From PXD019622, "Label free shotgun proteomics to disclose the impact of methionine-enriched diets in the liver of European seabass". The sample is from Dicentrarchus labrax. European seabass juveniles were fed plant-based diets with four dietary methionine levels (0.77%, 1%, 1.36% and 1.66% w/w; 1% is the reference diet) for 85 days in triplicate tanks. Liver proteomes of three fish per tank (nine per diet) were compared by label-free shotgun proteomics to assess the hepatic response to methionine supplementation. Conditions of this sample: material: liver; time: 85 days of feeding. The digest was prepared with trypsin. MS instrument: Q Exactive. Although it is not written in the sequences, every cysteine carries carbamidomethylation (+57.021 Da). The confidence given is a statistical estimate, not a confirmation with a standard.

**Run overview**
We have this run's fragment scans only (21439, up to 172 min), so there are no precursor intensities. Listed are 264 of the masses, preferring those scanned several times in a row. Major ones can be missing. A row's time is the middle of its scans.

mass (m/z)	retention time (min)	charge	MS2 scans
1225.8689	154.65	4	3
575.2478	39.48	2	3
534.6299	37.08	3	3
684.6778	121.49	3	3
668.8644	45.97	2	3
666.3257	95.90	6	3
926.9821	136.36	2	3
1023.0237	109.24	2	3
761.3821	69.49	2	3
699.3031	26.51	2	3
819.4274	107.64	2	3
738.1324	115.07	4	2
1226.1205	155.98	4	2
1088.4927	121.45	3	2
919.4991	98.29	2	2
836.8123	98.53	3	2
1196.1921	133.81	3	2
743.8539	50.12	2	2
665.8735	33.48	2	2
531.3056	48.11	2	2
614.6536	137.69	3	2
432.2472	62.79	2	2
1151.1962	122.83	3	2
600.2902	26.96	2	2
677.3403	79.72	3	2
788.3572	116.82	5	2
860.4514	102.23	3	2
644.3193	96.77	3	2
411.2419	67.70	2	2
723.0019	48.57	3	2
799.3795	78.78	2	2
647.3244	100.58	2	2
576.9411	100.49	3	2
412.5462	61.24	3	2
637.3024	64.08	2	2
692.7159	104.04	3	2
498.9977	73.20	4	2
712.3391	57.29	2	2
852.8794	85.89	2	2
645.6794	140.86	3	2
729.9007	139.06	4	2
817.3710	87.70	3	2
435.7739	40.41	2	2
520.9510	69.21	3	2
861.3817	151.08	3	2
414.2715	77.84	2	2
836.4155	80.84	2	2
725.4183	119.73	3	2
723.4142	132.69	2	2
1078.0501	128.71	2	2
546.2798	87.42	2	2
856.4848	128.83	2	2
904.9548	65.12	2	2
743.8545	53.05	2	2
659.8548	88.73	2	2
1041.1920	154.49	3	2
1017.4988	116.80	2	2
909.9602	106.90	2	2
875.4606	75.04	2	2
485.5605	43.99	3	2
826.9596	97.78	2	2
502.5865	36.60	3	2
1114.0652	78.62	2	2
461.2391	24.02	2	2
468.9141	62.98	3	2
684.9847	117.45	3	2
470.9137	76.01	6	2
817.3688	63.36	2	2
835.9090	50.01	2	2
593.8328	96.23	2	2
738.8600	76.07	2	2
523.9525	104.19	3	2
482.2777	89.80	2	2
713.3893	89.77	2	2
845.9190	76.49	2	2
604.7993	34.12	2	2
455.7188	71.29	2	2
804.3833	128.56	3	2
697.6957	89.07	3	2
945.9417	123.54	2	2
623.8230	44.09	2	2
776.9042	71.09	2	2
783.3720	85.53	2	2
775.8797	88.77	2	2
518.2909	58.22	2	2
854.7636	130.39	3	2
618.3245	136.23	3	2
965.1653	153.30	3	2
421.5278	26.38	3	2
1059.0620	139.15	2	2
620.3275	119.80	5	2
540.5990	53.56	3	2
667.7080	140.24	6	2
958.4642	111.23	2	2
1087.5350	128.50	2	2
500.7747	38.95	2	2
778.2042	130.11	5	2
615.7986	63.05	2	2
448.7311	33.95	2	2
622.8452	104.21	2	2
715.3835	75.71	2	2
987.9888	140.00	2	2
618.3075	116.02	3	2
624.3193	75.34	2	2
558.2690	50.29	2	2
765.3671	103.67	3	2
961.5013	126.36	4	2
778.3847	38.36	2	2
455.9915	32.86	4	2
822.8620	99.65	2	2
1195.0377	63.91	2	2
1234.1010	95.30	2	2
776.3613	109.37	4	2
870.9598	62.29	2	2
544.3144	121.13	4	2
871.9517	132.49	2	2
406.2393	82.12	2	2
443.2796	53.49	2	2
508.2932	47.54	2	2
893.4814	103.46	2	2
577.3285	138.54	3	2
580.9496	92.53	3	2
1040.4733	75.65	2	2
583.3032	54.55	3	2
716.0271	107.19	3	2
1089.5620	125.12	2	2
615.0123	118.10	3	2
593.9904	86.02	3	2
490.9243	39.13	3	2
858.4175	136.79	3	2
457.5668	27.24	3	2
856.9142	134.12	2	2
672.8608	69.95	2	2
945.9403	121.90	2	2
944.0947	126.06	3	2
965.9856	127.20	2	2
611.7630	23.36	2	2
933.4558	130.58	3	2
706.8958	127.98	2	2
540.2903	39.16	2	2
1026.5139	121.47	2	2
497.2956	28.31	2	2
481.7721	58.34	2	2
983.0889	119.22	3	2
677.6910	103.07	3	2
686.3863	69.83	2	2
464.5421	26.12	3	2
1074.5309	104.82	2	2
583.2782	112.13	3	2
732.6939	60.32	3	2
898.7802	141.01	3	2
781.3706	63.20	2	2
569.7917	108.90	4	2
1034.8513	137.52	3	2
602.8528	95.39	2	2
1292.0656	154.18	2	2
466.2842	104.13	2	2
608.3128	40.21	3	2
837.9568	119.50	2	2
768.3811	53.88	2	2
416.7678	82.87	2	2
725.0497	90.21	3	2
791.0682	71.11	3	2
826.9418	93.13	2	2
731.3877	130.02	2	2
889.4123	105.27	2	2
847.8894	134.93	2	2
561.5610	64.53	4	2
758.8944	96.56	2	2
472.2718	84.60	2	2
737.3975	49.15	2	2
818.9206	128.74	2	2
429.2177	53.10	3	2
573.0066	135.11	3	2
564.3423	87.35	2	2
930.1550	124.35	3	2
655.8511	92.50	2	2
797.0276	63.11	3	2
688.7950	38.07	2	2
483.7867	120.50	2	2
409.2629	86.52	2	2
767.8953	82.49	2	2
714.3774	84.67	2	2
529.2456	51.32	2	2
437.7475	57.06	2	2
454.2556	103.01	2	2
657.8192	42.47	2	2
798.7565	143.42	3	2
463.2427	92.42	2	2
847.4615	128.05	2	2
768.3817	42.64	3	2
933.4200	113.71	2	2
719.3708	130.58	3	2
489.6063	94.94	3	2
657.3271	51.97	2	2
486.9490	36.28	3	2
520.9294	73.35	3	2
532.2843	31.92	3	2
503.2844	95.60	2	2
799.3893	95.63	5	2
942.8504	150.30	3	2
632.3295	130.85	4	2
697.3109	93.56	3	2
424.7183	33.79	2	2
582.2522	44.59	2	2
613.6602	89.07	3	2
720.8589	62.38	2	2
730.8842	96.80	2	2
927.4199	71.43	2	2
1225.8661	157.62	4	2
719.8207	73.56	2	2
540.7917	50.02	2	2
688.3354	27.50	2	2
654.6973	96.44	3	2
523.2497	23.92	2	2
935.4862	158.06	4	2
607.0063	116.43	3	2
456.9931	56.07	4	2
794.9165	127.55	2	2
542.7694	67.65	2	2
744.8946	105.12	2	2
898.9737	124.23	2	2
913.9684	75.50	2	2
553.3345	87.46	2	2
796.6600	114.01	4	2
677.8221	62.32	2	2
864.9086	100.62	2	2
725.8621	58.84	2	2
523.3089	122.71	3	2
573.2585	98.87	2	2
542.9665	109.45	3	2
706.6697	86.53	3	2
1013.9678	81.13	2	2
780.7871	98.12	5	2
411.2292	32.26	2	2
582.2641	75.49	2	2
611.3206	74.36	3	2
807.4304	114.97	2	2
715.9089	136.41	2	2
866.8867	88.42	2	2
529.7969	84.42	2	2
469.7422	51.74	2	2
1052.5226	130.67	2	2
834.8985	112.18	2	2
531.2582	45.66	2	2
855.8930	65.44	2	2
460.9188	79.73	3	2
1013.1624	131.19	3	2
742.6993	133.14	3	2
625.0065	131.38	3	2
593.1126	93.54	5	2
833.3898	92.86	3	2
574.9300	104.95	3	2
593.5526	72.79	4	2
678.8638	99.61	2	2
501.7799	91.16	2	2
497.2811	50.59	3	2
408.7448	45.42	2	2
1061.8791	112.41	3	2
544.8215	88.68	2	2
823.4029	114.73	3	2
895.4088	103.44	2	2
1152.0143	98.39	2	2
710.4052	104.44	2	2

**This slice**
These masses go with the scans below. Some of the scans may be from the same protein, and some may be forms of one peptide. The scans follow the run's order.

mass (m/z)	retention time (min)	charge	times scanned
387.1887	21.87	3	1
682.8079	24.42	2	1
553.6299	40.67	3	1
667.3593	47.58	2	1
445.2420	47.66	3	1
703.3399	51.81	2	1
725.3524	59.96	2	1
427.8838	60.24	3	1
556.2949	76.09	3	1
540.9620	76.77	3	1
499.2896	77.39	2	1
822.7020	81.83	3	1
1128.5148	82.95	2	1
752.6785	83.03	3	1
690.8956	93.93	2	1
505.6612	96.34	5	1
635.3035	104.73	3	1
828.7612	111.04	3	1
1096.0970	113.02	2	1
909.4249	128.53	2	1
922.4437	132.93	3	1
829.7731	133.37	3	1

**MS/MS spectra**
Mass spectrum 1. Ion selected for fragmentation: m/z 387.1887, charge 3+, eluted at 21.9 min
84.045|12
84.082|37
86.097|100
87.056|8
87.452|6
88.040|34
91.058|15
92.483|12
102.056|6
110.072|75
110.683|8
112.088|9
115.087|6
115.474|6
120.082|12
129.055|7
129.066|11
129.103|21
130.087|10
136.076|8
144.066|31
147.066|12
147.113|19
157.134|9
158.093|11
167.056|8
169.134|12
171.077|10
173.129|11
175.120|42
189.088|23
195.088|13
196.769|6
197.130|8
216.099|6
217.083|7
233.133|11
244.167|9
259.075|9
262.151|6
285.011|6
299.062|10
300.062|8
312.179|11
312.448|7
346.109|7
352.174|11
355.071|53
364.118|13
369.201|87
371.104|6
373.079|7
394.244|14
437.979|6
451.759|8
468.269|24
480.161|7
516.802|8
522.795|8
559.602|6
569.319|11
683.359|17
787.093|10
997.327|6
Likeliest peptide: DTM[Oxidation]INTVGHR (99%)
From: Enoyl-CoA delta isomerase 1, mitochondrial (eci1, A0A8C4HH04)
Peaks accounted for: 86.097 [imm L/I]; 87.056 [imm N]; 88.040 [a1]; 110.072 [imm H]; 112.088 [imm R-NH3]; 158.093 [y1-NH3]; 175.120 [y1]; 189.088 [a2]; 195.088 [int. GH]; 216.099 [int. NT]; 217.083 [b2]; 312.179 [y2]; 346.109 [b3-H2O]; 352.174 [y3-NH3]; 364.118 [b3]; 369.201 [y3]; 468.269 [y4]; 569.319 [y5]; 683.359 [y6]

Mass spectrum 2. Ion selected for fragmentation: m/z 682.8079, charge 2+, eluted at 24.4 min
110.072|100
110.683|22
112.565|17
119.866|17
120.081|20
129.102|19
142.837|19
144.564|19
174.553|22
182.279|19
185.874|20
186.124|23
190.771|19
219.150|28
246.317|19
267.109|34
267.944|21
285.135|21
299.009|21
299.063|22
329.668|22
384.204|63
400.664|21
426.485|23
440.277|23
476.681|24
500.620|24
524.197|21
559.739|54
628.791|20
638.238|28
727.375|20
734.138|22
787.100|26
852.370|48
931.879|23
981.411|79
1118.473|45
Likeliest peptide: VFHETLNCCGK (99%)
From: Tetraspanin (LOC127351907, A0A8P4KKJ0)
Peaks accounted for: 110.072 [imm H]; 120.081 [imm F]; 129.102 [y1-H2O]; 186.124 [y2-H2O]; 219.150 [a2]; 267.109 [int. HE]; 285.135 [int. FH]; 384.204 [b3]; 524.197 [y4]; 559.739 [y9++]; 638.238 [y5]; 727.375 [b6]; 852.370 [y7]; 981.411 [y8]; 1118.473 [y9]

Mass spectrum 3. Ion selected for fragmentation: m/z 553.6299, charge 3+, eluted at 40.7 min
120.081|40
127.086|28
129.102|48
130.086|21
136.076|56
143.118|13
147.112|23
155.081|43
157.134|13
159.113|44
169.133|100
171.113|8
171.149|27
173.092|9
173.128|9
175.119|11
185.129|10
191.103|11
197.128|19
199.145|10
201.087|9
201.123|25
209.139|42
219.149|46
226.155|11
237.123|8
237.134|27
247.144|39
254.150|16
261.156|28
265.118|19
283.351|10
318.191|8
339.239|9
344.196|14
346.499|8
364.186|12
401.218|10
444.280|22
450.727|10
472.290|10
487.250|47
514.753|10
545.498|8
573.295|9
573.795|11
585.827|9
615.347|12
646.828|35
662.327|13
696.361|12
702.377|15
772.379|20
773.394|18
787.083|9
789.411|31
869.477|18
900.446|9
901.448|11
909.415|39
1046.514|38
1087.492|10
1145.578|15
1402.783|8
Likeliest peptide: IGPVFVEQSSKPENK (99%)
From: Thioredoxin (LOC127379178, A0A8C4ED52)
Peaks accounted for: 120.081 [imm F]; 129.102 [y1-H2O]; 130.086 [y1-NH3]; 143.118 [a2]; 147.112 [y1]; 171.113 [b2]; 254.150 [int. GPV]; 261.156 [y2]; 344.196 [int. PVF]; 401.218 [int. GPVF]; 450.727 [y8-NH3++]; 487.250 [y4]; 514.753 [y9-H2O++]; 573.295 [y10++]; 573.795 [y10++ iso1]; 615.347 [y5]; 646.828 [y11++]; 696.361 [y12++]; 702.377 [y6]; 772.379 [y7-NH3]; 773.394 [y14++]; 789.411 [y7]; 900.446 [y8-NH3]; 1046.514 [y9]; 1145.578 [y10]

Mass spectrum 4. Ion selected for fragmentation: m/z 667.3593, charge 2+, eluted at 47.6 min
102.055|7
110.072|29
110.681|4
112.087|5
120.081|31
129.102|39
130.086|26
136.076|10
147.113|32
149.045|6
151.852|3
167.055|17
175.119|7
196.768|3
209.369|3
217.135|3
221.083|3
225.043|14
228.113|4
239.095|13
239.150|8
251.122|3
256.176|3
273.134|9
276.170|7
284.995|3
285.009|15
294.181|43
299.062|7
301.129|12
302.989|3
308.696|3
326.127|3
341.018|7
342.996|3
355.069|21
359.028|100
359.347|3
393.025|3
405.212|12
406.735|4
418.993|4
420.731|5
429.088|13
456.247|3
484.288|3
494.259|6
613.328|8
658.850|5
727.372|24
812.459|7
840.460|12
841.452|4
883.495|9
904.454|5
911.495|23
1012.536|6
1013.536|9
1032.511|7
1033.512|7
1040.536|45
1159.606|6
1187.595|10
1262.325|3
Likeliest peptide: VREVENLAEFK (99%)
From: Thioredoxin (LOC127379178, A0A8C4ED52)
Peaks accounted for: 102.055 [imm E]; 112.087 [imm R-NH3]; 120.081 [imm F]; 129.102 [y1-H2O]; 130.086 [y1-NH3]; 147.113 [y1]; 239.150 [b2-NH3]; 256.176 [b2]; 276.170 [y2-H2O]; 294.181 [y2]; 405.212 [y3-H2O]; 420.731 [b7++]; 456.247 [b8++]; 484.288 [b4]; 494.259 [y4]; 613.328 [b5]; 658.850 [precursor-NH3++]; 727.372 [b6]; 812.459 [a7]; 840.460 [b7]; 883.495 [a8]; 911.495 [b8]; 1012.536 [a9]; 1040.536 [b9]; 1159.606 [a10]; 1187.595 [b10]

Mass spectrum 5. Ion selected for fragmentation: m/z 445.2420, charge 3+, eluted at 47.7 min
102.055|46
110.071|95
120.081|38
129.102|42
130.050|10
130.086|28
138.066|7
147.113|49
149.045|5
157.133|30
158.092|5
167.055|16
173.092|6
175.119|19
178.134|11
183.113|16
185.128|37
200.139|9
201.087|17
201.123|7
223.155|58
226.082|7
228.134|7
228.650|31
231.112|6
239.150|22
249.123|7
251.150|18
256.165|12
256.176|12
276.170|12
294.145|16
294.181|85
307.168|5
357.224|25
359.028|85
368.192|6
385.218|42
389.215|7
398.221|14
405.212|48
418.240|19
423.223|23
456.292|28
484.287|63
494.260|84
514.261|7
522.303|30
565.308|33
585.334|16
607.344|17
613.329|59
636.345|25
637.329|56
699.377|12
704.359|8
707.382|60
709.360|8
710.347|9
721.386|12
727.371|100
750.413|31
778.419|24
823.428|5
Same neutral mass as scan 4, at another charge and at about the same time. The peaks in common include that scan's b2, b4, b5, b6, y1, y2 and y4.
Likeliest peptide: VREVENLAEFK (99%)
From: Thioredoxin (LOC127379178, A0A8C4ED52)
Peaks accounted for: 102.055 [imm E]; 120.081 [b2-NH3++]; 129.102 [y1-H2O]; 130.086 [y1-NH3]; 147.113 [y1]; 157.133 [int. LA-CO]; 173.092 [int. AE-CO]; 185.128 [int. LA]; 200.139 [int. NL-CO]; 201.087 [int. AE]; 228.134 [int. NL]; 239.150 [b2-NH3]; 256.176 [b2]; 276.170 [y2-H2O]; 294.181 [y2]; 307.168 [b5++]; 357.224 [a3]; 368.192 [b3-NH3]; 385.218 [b3]; 405.212 [y3-H2O]; 423.223 [y3]; 456.292 [a4]; 484.287 [b4]; 494.260 [y4]; 514.261 [int. REVE]; 585.334 [a5]; 607.344 [y5]; 613.329 [b5]; 699.377 [a6]; 704.359 [y6-NH3]; 709.360 [b6-H2O]; 710.347 [b6-NH3]; 721.386 [y6]; 727.371 [b6]; 823.428 [b7-NH3]

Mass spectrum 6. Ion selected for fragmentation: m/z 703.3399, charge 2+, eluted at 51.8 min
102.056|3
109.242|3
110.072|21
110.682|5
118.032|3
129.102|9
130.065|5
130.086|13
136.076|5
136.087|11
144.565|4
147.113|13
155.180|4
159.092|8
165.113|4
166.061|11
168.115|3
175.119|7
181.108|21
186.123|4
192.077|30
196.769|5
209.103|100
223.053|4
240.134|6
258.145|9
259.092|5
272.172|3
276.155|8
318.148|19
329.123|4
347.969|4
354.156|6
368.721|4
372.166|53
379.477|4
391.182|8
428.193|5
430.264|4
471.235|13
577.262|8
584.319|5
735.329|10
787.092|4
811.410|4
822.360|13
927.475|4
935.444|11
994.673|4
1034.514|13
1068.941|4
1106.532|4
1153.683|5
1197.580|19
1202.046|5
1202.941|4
Likeliest peptide: AHYVLSGTWDEK (99%)
From: Oxysterol-binding protein (LOC127379171, A0A8C4EDV9)
Peaks accounted for: 102.056 [imm E]; 110.072 [imm H]; 129.102 [y1-H2O]; 130.086 [y1-NH3]; 136.076 [imm Y]; 147.113 [y1]; 159.092 [imm W]; 181.108 [a2]; 209.103 [b2]; 258.145 [y2-H2O]; 276.155 [y2]; 354.156 [b3-H2O]; 372.166 [b3]; 391.182 [y3]; 471.235 [b4]; 577.262 [y4]; 584.319 [b5]; 735.329 [y6]; 811.410 [b8-H2O]; 822.360 [y7]; 935.444 [y8]; 1034.514 [y9]; 1197.580 [y10]

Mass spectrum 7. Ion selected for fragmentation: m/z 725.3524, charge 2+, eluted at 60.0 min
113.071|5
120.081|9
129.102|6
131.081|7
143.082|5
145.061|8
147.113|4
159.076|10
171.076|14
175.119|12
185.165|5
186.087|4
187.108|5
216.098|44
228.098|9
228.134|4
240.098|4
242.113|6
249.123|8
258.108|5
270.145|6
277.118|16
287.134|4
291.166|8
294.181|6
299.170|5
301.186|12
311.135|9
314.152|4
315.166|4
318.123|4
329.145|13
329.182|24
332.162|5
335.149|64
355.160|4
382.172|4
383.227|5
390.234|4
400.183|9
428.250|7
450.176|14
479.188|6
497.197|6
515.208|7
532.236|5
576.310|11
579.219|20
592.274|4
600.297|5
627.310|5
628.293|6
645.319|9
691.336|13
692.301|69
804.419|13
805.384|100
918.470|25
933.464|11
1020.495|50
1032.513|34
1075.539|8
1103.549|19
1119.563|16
Likeliest peptide: ASSTANIILEDCR (99%)
From: Short-chain specific acyl-CoA dehydrogenase, mitochondrial (acads, A0A8C4H9R0)
Peaks accounted for: 131.081 [a2]; 159.076 [b2]; 175.119 [y1]; 186.087 [int. AN]; 228.098 [b3-H2O]; 228.134 [int. NI]; 287.134 [int. TAN]; 299.170 [int. ANI]; 318.123 [y2-NH3]; 329.145 [b4-H2O]; 335.149 [y2]; 400.183 [b5-H2O]; 450.176 [y3]; 515.208 [b6-NH3]; 532.236 [b6]; 579.219 [y4]; 627.310 [b7-H2O]; 628.293 [b7-NH3]; 645.319 [b7]; 692.301 [y5]; 805.384 [y6]; 918.470 [y7]; 1032.513 [y8]; 1103.549 [y9]
Looks chimeric with: SGALVSEIDTTGAAR/2 at m/z 724.37, with 145.061 [b2]; 216.098 [b3]; 329.182 [b4]; 428.250 [b5]; 576.310 [y6]; 691.336 [y7]; 804.419 [y8]; 933.464 [y9]; 1020.495 [y10]; 1119.563 [y11]

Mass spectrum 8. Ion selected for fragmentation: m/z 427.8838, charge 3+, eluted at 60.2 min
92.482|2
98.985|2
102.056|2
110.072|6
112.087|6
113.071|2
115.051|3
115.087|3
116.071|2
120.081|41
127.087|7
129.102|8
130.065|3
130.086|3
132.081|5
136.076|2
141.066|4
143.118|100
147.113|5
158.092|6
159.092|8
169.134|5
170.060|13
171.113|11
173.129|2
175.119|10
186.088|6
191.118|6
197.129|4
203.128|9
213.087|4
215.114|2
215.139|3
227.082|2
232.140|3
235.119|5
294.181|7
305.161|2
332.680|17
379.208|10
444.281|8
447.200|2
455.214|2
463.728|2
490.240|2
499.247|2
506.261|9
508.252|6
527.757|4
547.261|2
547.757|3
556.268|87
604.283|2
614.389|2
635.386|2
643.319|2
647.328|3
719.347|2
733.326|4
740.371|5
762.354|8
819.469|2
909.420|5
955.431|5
Likeliest peptide: GIGGAFDREFGR (99%)
From: RRM domain-containing protein (hnrnpm, A0A8C4EA80)
Peaks accounted for: 102.056 [imm E]; 112.087 [imm R-NH3]; 115.051 [int. GG]; 120.081 [imm F]; 143.118 [a2]; 158.092 [y1-NH3]; 171.113 [b2]; 175.119 [y1]; 186.088 [int. GGA]; 215.114 [y2-NH3]; 232.140 [y2]; 332.680 [y5++]; 379.208 [y3]; 455.214 [y7-NH3++]; 463.728 [y7++]; 490.240 [y4-H2O]; 499.247 [y8++]; 508.252 [y4]; 527.757 [y9++]; 547.261 [y10-H2O++]; 547.757 [y10-NH3++]; 556.268 [y10++]; 647.328 [y5-NH3]; 762.354 [y6-NH3]; 909.420 [y7-NH3]

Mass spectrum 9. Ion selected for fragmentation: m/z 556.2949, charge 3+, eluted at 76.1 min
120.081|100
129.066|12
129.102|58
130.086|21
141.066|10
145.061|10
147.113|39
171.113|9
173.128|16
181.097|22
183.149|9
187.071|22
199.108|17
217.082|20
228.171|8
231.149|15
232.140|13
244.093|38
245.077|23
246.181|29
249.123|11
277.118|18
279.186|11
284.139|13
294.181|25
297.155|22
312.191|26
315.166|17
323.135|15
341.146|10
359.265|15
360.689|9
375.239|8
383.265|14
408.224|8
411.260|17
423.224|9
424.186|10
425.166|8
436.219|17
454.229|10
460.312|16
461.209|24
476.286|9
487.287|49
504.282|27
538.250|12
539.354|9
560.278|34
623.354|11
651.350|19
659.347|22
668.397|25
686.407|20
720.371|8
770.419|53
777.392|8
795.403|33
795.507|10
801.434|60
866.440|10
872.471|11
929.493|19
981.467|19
Likeliest peptide: KVFEFSGADEPTLVK (99%)
From: Thioredoxin (LOC127379178, A0A8C4ED52)
Peaks accounted for: 120.081 [imm F]; 129.066 [int. GA]; 129.102 [y1-H2O]; 130.086 [y1-NH3]; 145.061 [int. SG]; 147.113 [y1]; 171.113 [int. PT-CO]; 181.097 [int. PT-H2O]; 187.071 [int. AD]; 199.108 [int. PT]; 217.082 [int. DE-CO]; 228.171 [b2]; 244.093 [int. GAD]; 245.077 [int. DE]; 246.181 [y2]; 249.123 [int. FE-CO]; 277.118 [int. FE]; 279.186 [y5++]; 294.181 [int. PTL-H2O]; 312.191 [int. PTL]; 359.265 [y3]; 360.689 [b6-H2O++]; 375.239 [b3]; 411.260 [int. PTLV]; 424.186 [int. FEF]; 460.312 [y4]; 476.286 [a4]; 504.282 [b4]; 539.354 [y5-H2O]; 623.354 [a5]; 651.350 [b5]; 668.397 [y6-H2O]; 686.407 [y6]; 720.371 [b6-H2O]; 777.392 [b7-H2O]; 795.403 [b7]; 801.434 [y7]; 866.440 [b8]; 872.471 [y8]; 929.493 [y9]; 981.467 [b9]

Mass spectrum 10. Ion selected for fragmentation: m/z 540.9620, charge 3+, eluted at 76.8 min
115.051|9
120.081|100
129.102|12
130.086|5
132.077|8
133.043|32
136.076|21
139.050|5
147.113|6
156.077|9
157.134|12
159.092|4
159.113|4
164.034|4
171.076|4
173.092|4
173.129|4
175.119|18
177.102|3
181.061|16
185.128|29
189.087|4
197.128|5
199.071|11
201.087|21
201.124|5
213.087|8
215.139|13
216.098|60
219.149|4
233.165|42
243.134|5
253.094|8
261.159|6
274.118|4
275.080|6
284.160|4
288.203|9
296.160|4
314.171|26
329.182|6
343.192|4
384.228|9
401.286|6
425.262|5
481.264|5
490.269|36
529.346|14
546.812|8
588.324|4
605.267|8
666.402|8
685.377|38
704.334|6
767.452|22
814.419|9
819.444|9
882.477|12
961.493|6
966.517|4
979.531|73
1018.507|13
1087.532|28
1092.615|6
Likeliest peptide: SQLAELPDTHQLLR (99%)
From: Short-chain specific acyl-CoA dehydrogenase, mitochondrial (acads, A0A8C4H9R0)
Peaks accounted for: 175.119 [y1]; 199.071 [b2-NH3]; 216.098 [b2]; 288.203 [y2]; 296.160 [int. LAE-H2O]; 314.171 [int. LAE]; 329.182 [b3]; 384.228 [y6++]; 401.286 [y3]; 481.264 [y8-H2O++]; 490.269 [y8++]; 529.346 [y4]; 546.812 [y9++]; 666.402 [y5]; 767.452 [y6]; 882.477 [y7]; 979.531 [y8]; 1092.615 [y9]

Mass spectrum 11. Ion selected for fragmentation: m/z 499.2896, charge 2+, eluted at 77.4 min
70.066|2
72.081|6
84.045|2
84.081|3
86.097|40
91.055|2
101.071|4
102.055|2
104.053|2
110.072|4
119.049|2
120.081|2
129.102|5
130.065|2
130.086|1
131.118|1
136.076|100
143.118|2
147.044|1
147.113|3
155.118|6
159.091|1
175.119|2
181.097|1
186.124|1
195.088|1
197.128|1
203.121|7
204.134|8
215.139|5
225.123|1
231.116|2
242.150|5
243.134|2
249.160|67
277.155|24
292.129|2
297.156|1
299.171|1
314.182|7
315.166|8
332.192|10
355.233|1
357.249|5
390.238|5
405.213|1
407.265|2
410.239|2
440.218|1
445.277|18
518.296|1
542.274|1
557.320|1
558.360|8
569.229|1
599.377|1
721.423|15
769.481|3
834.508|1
Likeliest peptide: YLYILQGK (99%)
From: Solute carrier family 2 facilitated glucose transporter member 2 (GLUT-2, A8QIF7)
Peaks accounted for: 84.045 [imm Q-NH3]; 84.081 [imm K-NH3]; 86.097 [imm L/I]; 101.071 [imm Q]; 129.102 [y1-H2O]; 130.086 [y1-NH3]; 136.076 [imm Y]; 147.113 [y1]; 186.124 [y2-H2O]; 204.134 [y2]; 242.150 [int. LQ]; 249.160 [a2]; 277.155 [b2]; 299.171 [int. LQG]; 314.182 [y3-H2O]; 315.166 [y3-NH3]; 332.192 [y3]; 355.233 [int. ILQ]; 390.238 [int. LYI]; 440.218 [b3]; 445.277 [y4]; 518.296 [int. YILQ]; 558.360 [y5]; 721.423 [y6]; 834.508 [y7]

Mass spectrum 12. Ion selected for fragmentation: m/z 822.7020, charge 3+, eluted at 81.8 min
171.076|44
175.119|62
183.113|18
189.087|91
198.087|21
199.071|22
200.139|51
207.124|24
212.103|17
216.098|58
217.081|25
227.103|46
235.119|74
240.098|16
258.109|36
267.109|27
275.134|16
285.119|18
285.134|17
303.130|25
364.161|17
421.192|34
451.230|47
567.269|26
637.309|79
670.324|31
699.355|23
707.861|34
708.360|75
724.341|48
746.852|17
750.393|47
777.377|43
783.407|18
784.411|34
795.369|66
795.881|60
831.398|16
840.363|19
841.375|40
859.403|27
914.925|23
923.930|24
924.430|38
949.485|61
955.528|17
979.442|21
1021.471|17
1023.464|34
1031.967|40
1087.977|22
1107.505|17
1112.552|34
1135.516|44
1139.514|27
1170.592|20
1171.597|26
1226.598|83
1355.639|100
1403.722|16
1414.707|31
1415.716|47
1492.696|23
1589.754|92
Likeliest peptide: TSSQSEEGAPHENYQALWFER (99%)
From: Oxysterol-binding protein (LOC127379171, A0A8C4EDV9)
Peaks accounted for: 171.076 [b2-H2O]; 175.119 [y1]; 189.087 [b2]; 198.087 [int. SQ-H2O]; 199.071 [int. SE-H2O]; 207.124 [int. PH-CO]; 216.098 [int. SQ]; 217.081 [int. SE]; 235.119 [int. PH]; 258.109 [b3-H2O]; 267.109 [int. HE]; 285.119 [int. SSQ-H2O]; 303.130 [int. SSQ]; 364.161 [int. PHE]; 451.230 [y3]; 637.309 [y4]; 746.852 [y11++]; 750.393 [y5]; 859.403 [y14++]; 914.925 [y15-H2O++]; 923.930 [y15++]; 924.430 [y15++ iso1]; 949.485 [y7]; 979.442 [y16-H2O++]; 1031.967 [y17++]; 1112.552 [y8]; 1139.514 [y19++]; 1226.598 [y9]; 1355.639 [y10]; 1492.696 [y11]; 1589.754 [y12]

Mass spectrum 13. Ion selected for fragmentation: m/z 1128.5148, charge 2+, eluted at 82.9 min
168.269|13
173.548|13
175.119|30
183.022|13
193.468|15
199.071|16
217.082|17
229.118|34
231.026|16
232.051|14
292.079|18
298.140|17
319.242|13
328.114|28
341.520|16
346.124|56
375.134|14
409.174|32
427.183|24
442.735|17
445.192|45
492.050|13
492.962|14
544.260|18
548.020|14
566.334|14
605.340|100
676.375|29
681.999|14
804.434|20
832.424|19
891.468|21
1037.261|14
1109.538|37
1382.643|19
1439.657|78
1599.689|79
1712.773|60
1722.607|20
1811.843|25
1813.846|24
Likeliest peptide: ESEVVLCGGSESMSQAPYAVR (99%)
From: Acetyl-CoA acyltransferase 2 (acaa2, A0A8C4E4R1)
Peaks accounted for: 175.119 [y1]; 199.071 [b2-H2O]; 217.082 [b2]; 229.118 [int. EV]; 328.114 [b3-H2O]; 346.124 [b3]; 427.183 [b4-H2O]; 445.192 [b4]; 544.260 [b5]; 605.340 [y5]; 676.375 [y6]; 804.434 [y7]; 891.468 [y8]; 1109.538 [y10]; 1382.643 [y13]; 1439.657 [y14]; 1599.689 [y15]; 1712.773 [y16]; 1811.843 [y17]

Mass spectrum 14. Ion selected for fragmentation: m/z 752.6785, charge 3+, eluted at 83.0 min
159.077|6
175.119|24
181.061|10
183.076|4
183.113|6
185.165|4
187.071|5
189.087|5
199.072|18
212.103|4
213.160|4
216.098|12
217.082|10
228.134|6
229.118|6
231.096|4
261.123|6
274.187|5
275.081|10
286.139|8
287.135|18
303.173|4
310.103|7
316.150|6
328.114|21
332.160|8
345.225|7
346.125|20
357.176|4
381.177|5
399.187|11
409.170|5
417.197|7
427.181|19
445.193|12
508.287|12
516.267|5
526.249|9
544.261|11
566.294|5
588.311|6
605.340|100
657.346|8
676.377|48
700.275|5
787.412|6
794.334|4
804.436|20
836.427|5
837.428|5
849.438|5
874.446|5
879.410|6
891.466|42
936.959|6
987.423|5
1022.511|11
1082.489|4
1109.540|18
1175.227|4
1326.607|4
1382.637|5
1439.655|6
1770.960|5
The same neutral mass as scan 13, in a different charge state and at about the same time. The peaks in common include that scan's y1, y5, y6, y7, y8, y10, y13 and y14.
Likeliest peptide: ESEVVLCGGSESMSQAPYAVR (99%)
From: Acetyl-CoA acyltransferase 2 (acaa2, A0A8C4E4R1)
Peaks accounted for: 175.119 [y1]; 185.165 [int. VL-CO]; 189.087 [a2]; 199.072 [b2-H2O]; 213.160 [int. VL]; 216.098 [int. SQ]; 217.082 [b2]; 229.118 [int. EV]; 261.123 [int. PY]; 274.187 [y2]; 275.081 [int. CGG]; 287.135 [int. SQA]; 303.173 [y5++]; 316.150 [int. SEV]; 328.114 [b3-H2O]; 332.160 [int. APY]; 345.225 [y3]; 346.125 [b3]; 417.197 [a4]; 427.181 [b4-H2O]; 445.193 [b4]; 508.287 [y4]; 516.267 [a5]; 526.249 [b5-H2O]; 544.261 [b5]; 588.311 [y5-NH3]; 605.340 [y5]; 657.346 [b6]; 676.377 [y6]; 787.412 [y7-NH3]; 804.436 [y7]; 874.446 [y8-NH3]; 891.466 [y8]; 1022.511 [y9]; 1109.540 [y10]; 1382.637 [y13]; 1439.655 [y14]

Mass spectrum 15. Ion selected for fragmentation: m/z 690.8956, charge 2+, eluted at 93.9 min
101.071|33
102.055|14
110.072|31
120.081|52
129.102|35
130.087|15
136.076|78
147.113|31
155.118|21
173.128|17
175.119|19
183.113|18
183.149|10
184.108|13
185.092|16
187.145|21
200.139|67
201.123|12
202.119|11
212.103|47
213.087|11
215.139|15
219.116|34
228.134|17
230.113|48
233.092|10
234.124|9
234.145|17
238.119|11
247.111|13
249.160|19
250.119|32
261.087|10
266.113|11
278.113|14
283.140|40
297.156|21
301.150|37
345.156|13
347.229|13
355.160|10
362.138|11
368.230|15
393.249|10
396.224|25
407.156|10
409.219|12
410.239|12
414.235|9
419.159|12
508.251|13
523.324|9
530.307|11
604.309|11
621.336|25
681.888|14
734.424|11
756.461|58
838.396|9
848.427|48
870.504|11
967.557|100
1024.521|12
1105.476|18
Likeliest peptide: QTALPNPAQILSK (99%)
From: NADH dehydrogenase [ubiquinone] 1 beta subcomplex subunit 10 (ndufb10, A0A8C4ETK5)
Peaks accounted for: 101.071 [a1]; 129.102 [y1-H2O]; 130.087 [y1-NH3]; 147.113 [y1]; 202.119 [a2]; 212.103 [b2-H2O]; 213.087 [b2-NH3]; 230.113 [b2]; 234.145 [y2]; 283.140 [b3-H2O]; 297.156 [int. PAQ]; 301.150 [b3]; 347.229 [y3]; 396.224 [b4-H2O]; 410.239 [int. PAQI]; 414.235 [b4]; 508.251 [int. PNPAQ]; 523.324 [int. PAQIL]; 621.336 [int. PNPAQI]; 681.888 [precursor-H2O++]; 756.461 [y7]; 870.504 [y8]; 967.557 [y9]

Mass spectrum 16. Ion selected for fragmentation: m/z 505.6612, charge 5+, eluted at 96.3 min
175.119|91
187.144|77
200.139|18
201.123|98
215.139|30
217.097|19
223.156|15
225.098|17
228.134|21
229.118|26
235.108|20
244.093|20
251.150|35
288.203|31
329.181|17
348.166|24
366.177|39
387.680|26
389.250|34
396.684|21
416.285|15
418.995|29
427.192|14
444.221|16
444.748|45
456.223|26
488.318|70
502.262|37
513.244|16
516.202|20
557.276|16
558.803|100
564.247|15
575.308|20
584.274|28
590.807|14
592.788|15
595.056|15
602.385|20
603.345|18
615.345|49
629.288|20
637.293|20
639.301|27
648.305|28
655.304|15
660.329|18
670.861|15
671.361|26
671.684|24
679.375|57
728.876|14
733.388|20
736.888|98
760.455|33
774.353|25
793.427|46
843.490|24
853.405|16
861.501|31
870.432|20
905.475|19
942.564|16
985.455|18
Likeliest peptide: FDLHTTSHIDQLLDREDVTLR (99%)
From: Protein phosphatase 6 regulatory subunit 2 (ppp6r2a, A0A8P4KSE6)
Peaks accounted for: 175.119 [y1]; 187.144 [int. TL-CO]; 201.123 [int. VT]; 215.139 [int. TL]; 223.156 [int. LH-CO]; 225.098 [int. SH]; 229.118 [int. DL]; 235.108 [a2]; 244.093 [int. DQ]; 251.150 [int. LH]; 288.203 [y2]; 366.177 [int. DLH]; 389.250 [y3]; 427.192 [int. HTTS]; 444.748 [y7++]; 488.318 [y4]; 502.262 [y8++]; 513.244 [b4]; 516.202 [int. DRED]; 558.803 [y9++]; 584.274 [b10++]; 603.345 [y5]; 615.345 [y10++]; 639.301 [b11-H2O++]; 648.305 [b11++]; 670.861 [y11-NH3++]; 679.375 [y11++]; 736.888 [y12++]; 793.427 [y13++]; 905.475 [y15++]

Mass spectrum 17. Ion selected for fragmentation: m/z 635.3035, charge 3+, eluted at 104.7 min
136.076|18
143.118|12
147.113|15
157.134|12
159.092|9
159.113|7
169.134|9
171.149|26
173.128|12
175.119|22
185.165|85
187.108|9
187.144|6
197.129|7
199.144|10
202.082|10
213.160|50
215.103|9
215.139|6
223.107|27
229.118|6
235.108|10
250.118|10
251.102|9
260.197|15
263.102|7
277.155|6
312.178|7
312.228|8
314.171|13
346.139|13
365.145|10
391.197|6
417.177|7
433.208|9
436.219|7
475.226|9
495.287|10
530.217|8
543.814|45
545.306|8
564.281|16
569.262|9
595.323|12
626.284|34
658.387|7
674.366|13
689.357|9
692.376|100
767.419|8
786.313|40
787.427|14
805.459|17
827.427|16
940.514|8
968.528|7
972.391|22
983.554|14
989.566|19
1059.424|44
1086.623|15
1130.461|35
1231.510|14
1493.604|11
Likeliest peptide: LVVVDFTASWCGPCHR (99%)
From: Thioredoxin (LOC127379178, A0A8C4ED52)
Peaks accounted for: 159.092 [imm W]; 175.119 [y1]; 185.165 [a2]; 213.160 [b2]; 312.178 [y2]; 312.228 [b3]; 314.171 [int. VVD]; 530.217 [y8++]; 569.262 [y4]; 626.284 [y5]; 786.313 [y6]; 972.391 [y7]; 1059.424 [y8]; 1130.461 [y9]; 1231.510 [y10]; 1493.604 [y12]

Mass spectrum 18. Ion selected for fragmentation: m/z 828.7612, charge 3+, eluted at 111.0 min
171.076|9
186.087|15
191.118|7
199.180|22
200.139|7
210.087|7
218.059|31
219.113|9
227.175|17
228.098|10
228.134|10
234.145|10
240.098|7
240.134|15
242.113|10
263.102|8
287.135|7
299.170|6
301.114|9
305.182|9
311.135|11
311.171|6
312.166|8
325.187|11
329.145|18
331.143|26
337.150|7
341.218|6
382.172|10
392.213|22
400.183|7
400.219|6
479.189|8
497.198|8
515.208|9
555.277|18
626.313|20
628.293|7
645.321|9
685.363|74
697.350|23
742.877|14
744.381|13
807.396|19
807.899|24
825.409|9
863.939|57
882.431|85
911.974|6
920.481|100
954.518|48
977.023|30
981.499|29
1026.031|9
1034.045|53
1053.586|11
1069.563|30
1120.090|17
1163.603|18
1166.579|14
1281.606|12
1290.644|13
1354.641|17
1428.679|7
Likeliest peptide: ASSTANIILEDCRVPLGNMLGPR (99%)
From: Short-chain specific acyl-CoA dehydrogenase, mitochondrial (acads, A0A8C4H9R0)
Peaks accounted for: 186.087 [int. AN]; 199.180 [int. II-CO]; 200.139 [int. NI-CO]; 227.175 [int. II]; 228.098 [b3-H2O]; 228.134 [int. NI]; 287.135 [int. TAN]; 299.170 [int. ANI]; 312.166 [y3-NH3]; 329.145 [b4-H2O]; 341.218 [int. NII]; 400.183 [b5-H2O]; 400.219 [int. TANI]; 515.208 [b6-NH3]; 628.293 [b7-NH3]; 645.321 [b7]; 685.363 [y12++]; 742.877 [y13++]; 744.381 [y7]; 807.396 [y14++]; 807.899 [y14++ iso1]; 863.939 [y15++]; 911.974 [y16-NH3++]; 920.481 [y16++]; 954.518 [y9]; 977.023 [y17++]; 1034.045 [y18++]; 1053.586 [y10]; 1069.563 [y19++]; 1120.090 [y20++]; 1163.603 [y21++]

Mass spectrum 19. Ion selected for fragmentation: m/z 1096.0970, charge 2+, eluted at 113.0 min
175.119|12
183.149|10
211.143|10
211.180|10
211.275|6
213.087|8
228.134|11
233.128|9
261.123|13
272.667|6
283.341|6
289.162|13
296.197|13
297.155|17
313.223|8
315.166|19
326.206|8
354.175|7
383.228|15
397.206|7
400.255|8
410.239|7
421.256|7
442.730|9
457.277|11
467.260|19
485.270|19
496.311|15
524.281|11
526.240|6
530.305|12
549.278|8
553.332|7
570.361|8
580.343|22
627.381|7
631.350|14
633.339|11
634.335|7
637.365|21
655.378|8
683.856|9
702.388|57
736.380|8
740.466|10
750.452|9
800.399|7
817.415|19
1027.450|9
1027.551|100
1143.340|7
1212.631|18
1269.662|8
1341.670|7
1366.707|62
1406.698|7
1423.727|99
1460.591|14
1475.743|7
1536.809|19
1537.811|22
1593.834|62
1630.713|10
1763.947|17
Likeliest peptide: GLSGIGLGLGPGGQPIDATQLNR (99%)
From: RRM domain-containing protein (hnrnpm, A0A8C4EA80)
Peaks accounted for: 175.119 [y1]; 183.149 [int. PI-CO]; 211.143 [int. PI]; 228.134 [int. LN]; 289.162 [y2]; 297.155 [b4-H2O]; 315.166 [b4]; 397.206 [int. PIDA]; 410.239 [b5-H2O]; 457.277 [a6]; 467.260 [b6-H2O]; 485.270 [b6]; 530.305 [y4]; 580.343 [b7-H2O]; 627.381 [a8]; 631.350 [y5]; 637.365 [b8-H2O]; 655.378 [b8]; 683.856 [y13++]; 702.388 [y6]; 750.452 [b9-H2O]; 817.415 [y7]; 1027.551 [y9]; 1212.631 [y11]; 1269.662 [y12]; 1366.707 [y13]; 1406.698 [y14-NH3]; 1423.727 [y14]; 1536.809 [y15]; 1537.811 [y15 iso1]; 1593.834 [y16]; 1763.947 [y18]

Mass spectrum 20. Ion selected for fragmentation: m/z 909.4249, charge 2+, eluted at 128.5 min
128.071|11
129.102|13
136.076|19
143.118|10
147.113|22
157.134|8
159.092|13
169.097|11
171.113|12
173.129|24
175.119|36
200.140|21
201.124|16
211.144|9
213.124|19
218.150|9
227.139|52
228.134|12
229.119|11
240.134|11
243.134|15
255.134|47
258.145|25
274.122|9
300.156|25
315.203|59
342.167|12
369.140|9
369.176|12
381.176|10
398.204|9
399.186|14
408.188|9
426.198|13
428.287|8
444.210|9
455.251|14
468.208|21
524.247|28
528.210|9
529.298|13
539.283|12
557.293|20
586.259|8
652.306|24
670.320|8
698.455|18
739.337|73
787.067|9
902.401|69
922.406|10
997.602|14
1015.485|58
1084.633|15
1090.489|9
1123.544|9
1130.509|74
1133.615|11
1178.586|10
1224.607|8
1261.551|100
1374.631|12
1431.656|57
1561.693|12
Likeliest peptide: SGLEGLMDLYSQGYER (99%)
From: Protein phosphatase 6 regulatory subunit 2 (ppp6r2a, A0A8P4KSE6)
Peaks accounted for: 136.076 [imm Y]; 143.118 [int. GL-CO]; 171.113 [int. GL]; 175.119 [y1]; 201.124 [int. DL-CO]; 229.119 [int. DL]; 240.134 [b3-H2O]; 243.134 [int. LE]; 258.145 [b3]; 300.156 [int. GLE]; 369.176 [b4-H2O]; 426.198 [b5-H2O]; 444.210 [b5]; 524.247 [y4]; 529.298 [a6]; 539.283 [b6-H2O]; 557.293 [b6]; 652.306 [y5]; 670.320 [b7-H2O]; 739.337 [y6]; 902.401 [y7]; 1015.485 [y8]; 1130.509 [y9]; 1261.551 [y10]; 1374.631 [y11]; 1431.656 [y12]

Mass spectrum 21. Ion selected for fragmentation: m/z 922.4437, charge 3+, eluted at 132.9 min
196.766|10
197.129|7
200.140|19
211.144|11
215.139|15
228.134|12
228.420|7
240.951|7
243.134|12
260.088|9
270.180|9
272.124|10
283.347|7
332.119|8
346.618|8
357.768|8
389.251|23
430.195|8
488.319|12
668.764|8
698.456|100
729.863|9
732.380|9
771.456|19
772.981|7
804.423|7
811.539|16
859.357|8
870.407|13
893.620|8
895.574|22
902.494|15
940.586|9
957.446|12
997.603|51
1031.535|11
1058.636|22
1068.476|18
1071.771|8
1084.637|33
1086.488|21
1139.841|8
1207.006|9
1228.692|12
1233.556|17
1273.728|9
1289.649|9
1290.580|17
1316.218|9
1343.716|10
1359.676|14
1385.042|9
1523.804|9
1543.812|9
Likeliest peptide: not identified

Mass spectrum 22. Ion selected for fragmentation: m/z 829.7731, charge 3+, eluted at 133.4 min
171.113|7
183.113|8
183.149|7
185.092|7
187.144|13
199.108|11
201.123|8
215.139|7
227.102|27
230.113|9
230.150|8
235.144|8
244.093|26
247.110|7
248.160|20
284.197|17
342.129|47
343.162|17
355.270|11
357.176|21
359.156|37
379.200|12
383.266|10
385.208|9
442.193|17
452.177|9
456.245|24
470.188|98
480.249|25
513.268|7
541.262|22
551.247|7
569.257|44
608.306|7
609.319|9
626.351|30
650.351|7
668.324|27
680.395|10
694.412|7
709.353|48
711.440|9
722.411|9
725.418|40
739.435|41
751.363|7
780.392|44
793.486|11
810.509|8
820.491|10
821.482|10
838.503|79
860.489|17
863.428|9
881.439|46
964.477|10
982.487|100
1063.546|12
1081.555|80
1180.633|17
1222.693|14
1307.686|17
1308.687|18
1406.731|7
Likeliest peptide: IGLVDQLVPEDQVVTTATQTMTK (99%)
From: Enoyl-CoA delta isomerase 1, mitochondrial (eci1, A0A8C4HH04)
Peaks accounted for: 171.113 [b2]; 183.113 [int. VT-H2O]; 199.108 [int. PE-CO]; 201.123 [int. VT]; 227.102 [int. PE]; 230.113 [int. TQ]; 230.150 [y2-H2O]; 244.093 [int. DQ]; 248.160 [y2]; 284.197 [b3]; 342.129 [int. PED]; 343.162 [int. VDQ]; 355.270 [a4]; 357.176 [int. DQL]; 379.200 [y3]; 383.266 [b4]; 385.208 [int. GLVD]; 456.245 [int. LVDQ]; 470.188 [int. PEDQ]; 480.249 [y4]; 569.257 [int. PEDQV]; 608.306 [y5]; 609.319 [b6-NH3]; 626.351 [b6]; 668.324 [int. PEDQVV]; 709.353 [y6]; 711.440 [a7]; 722.411 [b7-NH3]; 739.435 [b7]; 780.392 [y7]; 810.509 [a8]; 820.491 [b8-H2O]; 821.482 [b8-NH3]; 838.503 [b8]; 863.428 [y8-H2O]; 881.439 [y8]; 964.477 [y9-H2O]; 982.487 [y9]; 1063.546 [y10-H2O]; 1081.555 [y10]; 1180.633 [y11]; 1307.686 [b12]; 1308.687 [y12]

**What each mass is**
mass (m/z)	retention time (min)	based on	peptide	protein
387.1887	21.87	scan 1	DTM[Oxidation]INTVGHR	eci1
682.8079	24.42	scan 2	VFHETLNCCGK	Tetraspanin (A0A8P4KKJ0)
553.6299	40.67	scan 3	IGPVFVEQSSKPENK	Thioredoxin (A0A8C4ED52)
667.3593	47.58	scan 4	VREVENLAEFK	Thioredoxin (A0A8C4ED52)
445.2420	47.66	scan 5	VREVENLAEFK	Thioredoxin (A0A8C4ED52)
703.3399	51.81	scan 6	AHYVLSGTWDEK	Oxysterol-binding protein (A0A8C4EDV9)
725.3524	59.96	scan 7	ASSTANIILEDCR	acads
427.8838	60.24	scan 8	GIGGAFDREFGR	hnrnpm
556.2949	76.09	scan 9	KVFEFSGADEPTLVK	Thioredoxin (A0A8C4ED52)
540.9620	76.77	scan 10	SQLAELPDTHQLLR	acads
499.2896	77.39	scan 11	YLYILQGK	GLUT-2
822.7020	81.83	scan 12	TSSQSEEGAPHENYQALWFER	Oxysterol-binding protein (A0A8C4EDV9)
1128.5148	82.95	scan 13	ESEVVLCGGSESMSQAPYAVR	acaa2
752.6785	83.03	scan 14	ESEVVLCGGSESMSQAPYAVR	acaa2
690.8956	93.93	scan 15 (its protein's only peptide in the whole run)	QTALPNPAQILSK	ndufb10 (rests on one peptide)
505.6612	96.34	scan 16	FDLHTTSHIDQLLDREDVTLR	ppp6r2a
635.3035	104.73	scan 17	LVVVDFTASWCGPCHR	Thioredoxin (A0A8C4ED52)
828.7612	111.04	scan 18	ASSTANIILEDCRVPLGNMLGPR	acads
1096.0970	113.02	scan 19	GLSGIGLGLGPGGQPIDATQLNR	hnrnpm
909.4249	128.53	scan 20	SGLEGLMDLYSQGYER	ppp6r2a
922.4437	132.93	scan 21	unassigned	-
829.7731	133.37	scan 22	IGLVDQLVPEDQVVTTATQTMTK	eci1

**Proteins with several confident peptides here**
- Scans 1 and 22: 2 peptides of Enoyl-CoA delta isomerase 1, mitochondrial (eci1, A0A8C4HH04). These scans cover residues 190-199 and 219-241 of its 301 residues.
- Scans 3, 4, 5, 9 and 17: 4 peptides of Thioredoxin (LOC127379178, A0A8C4ED52). These scans cover residues 2-12, 22-52 and 87-101 of its 108 residues.
- Scans 6 and 12: 2 peptides of Oxysterol-binding protein (LOC127379171, A0A8C4EDV9). These scans cover residues 585-596 and 708-728 of its 761 residues.
- Scans 7, 10 and 18: 3 peptides of Short-chain specific acyl-CoA dehydrogenase, mitochondrial (acads, A0A8C4H9R0). These scans cover residues 39-52 and 245-267 of its 422 residues.
- Scans 8 and 19: 2 peptides of RRM domain-containing protein (hnrnpm, A0A8C4EA80). These scans cover residues 317-339 and 409-420 of its 704 residues.
- Scans 16 and 20: 2 peptides of Protein phosphatase 6 regulatory subunit 2 (ppp6r2a, A0A8P4KSE6). These scans cover residues 5-25 and 281-296 of its 897 residues.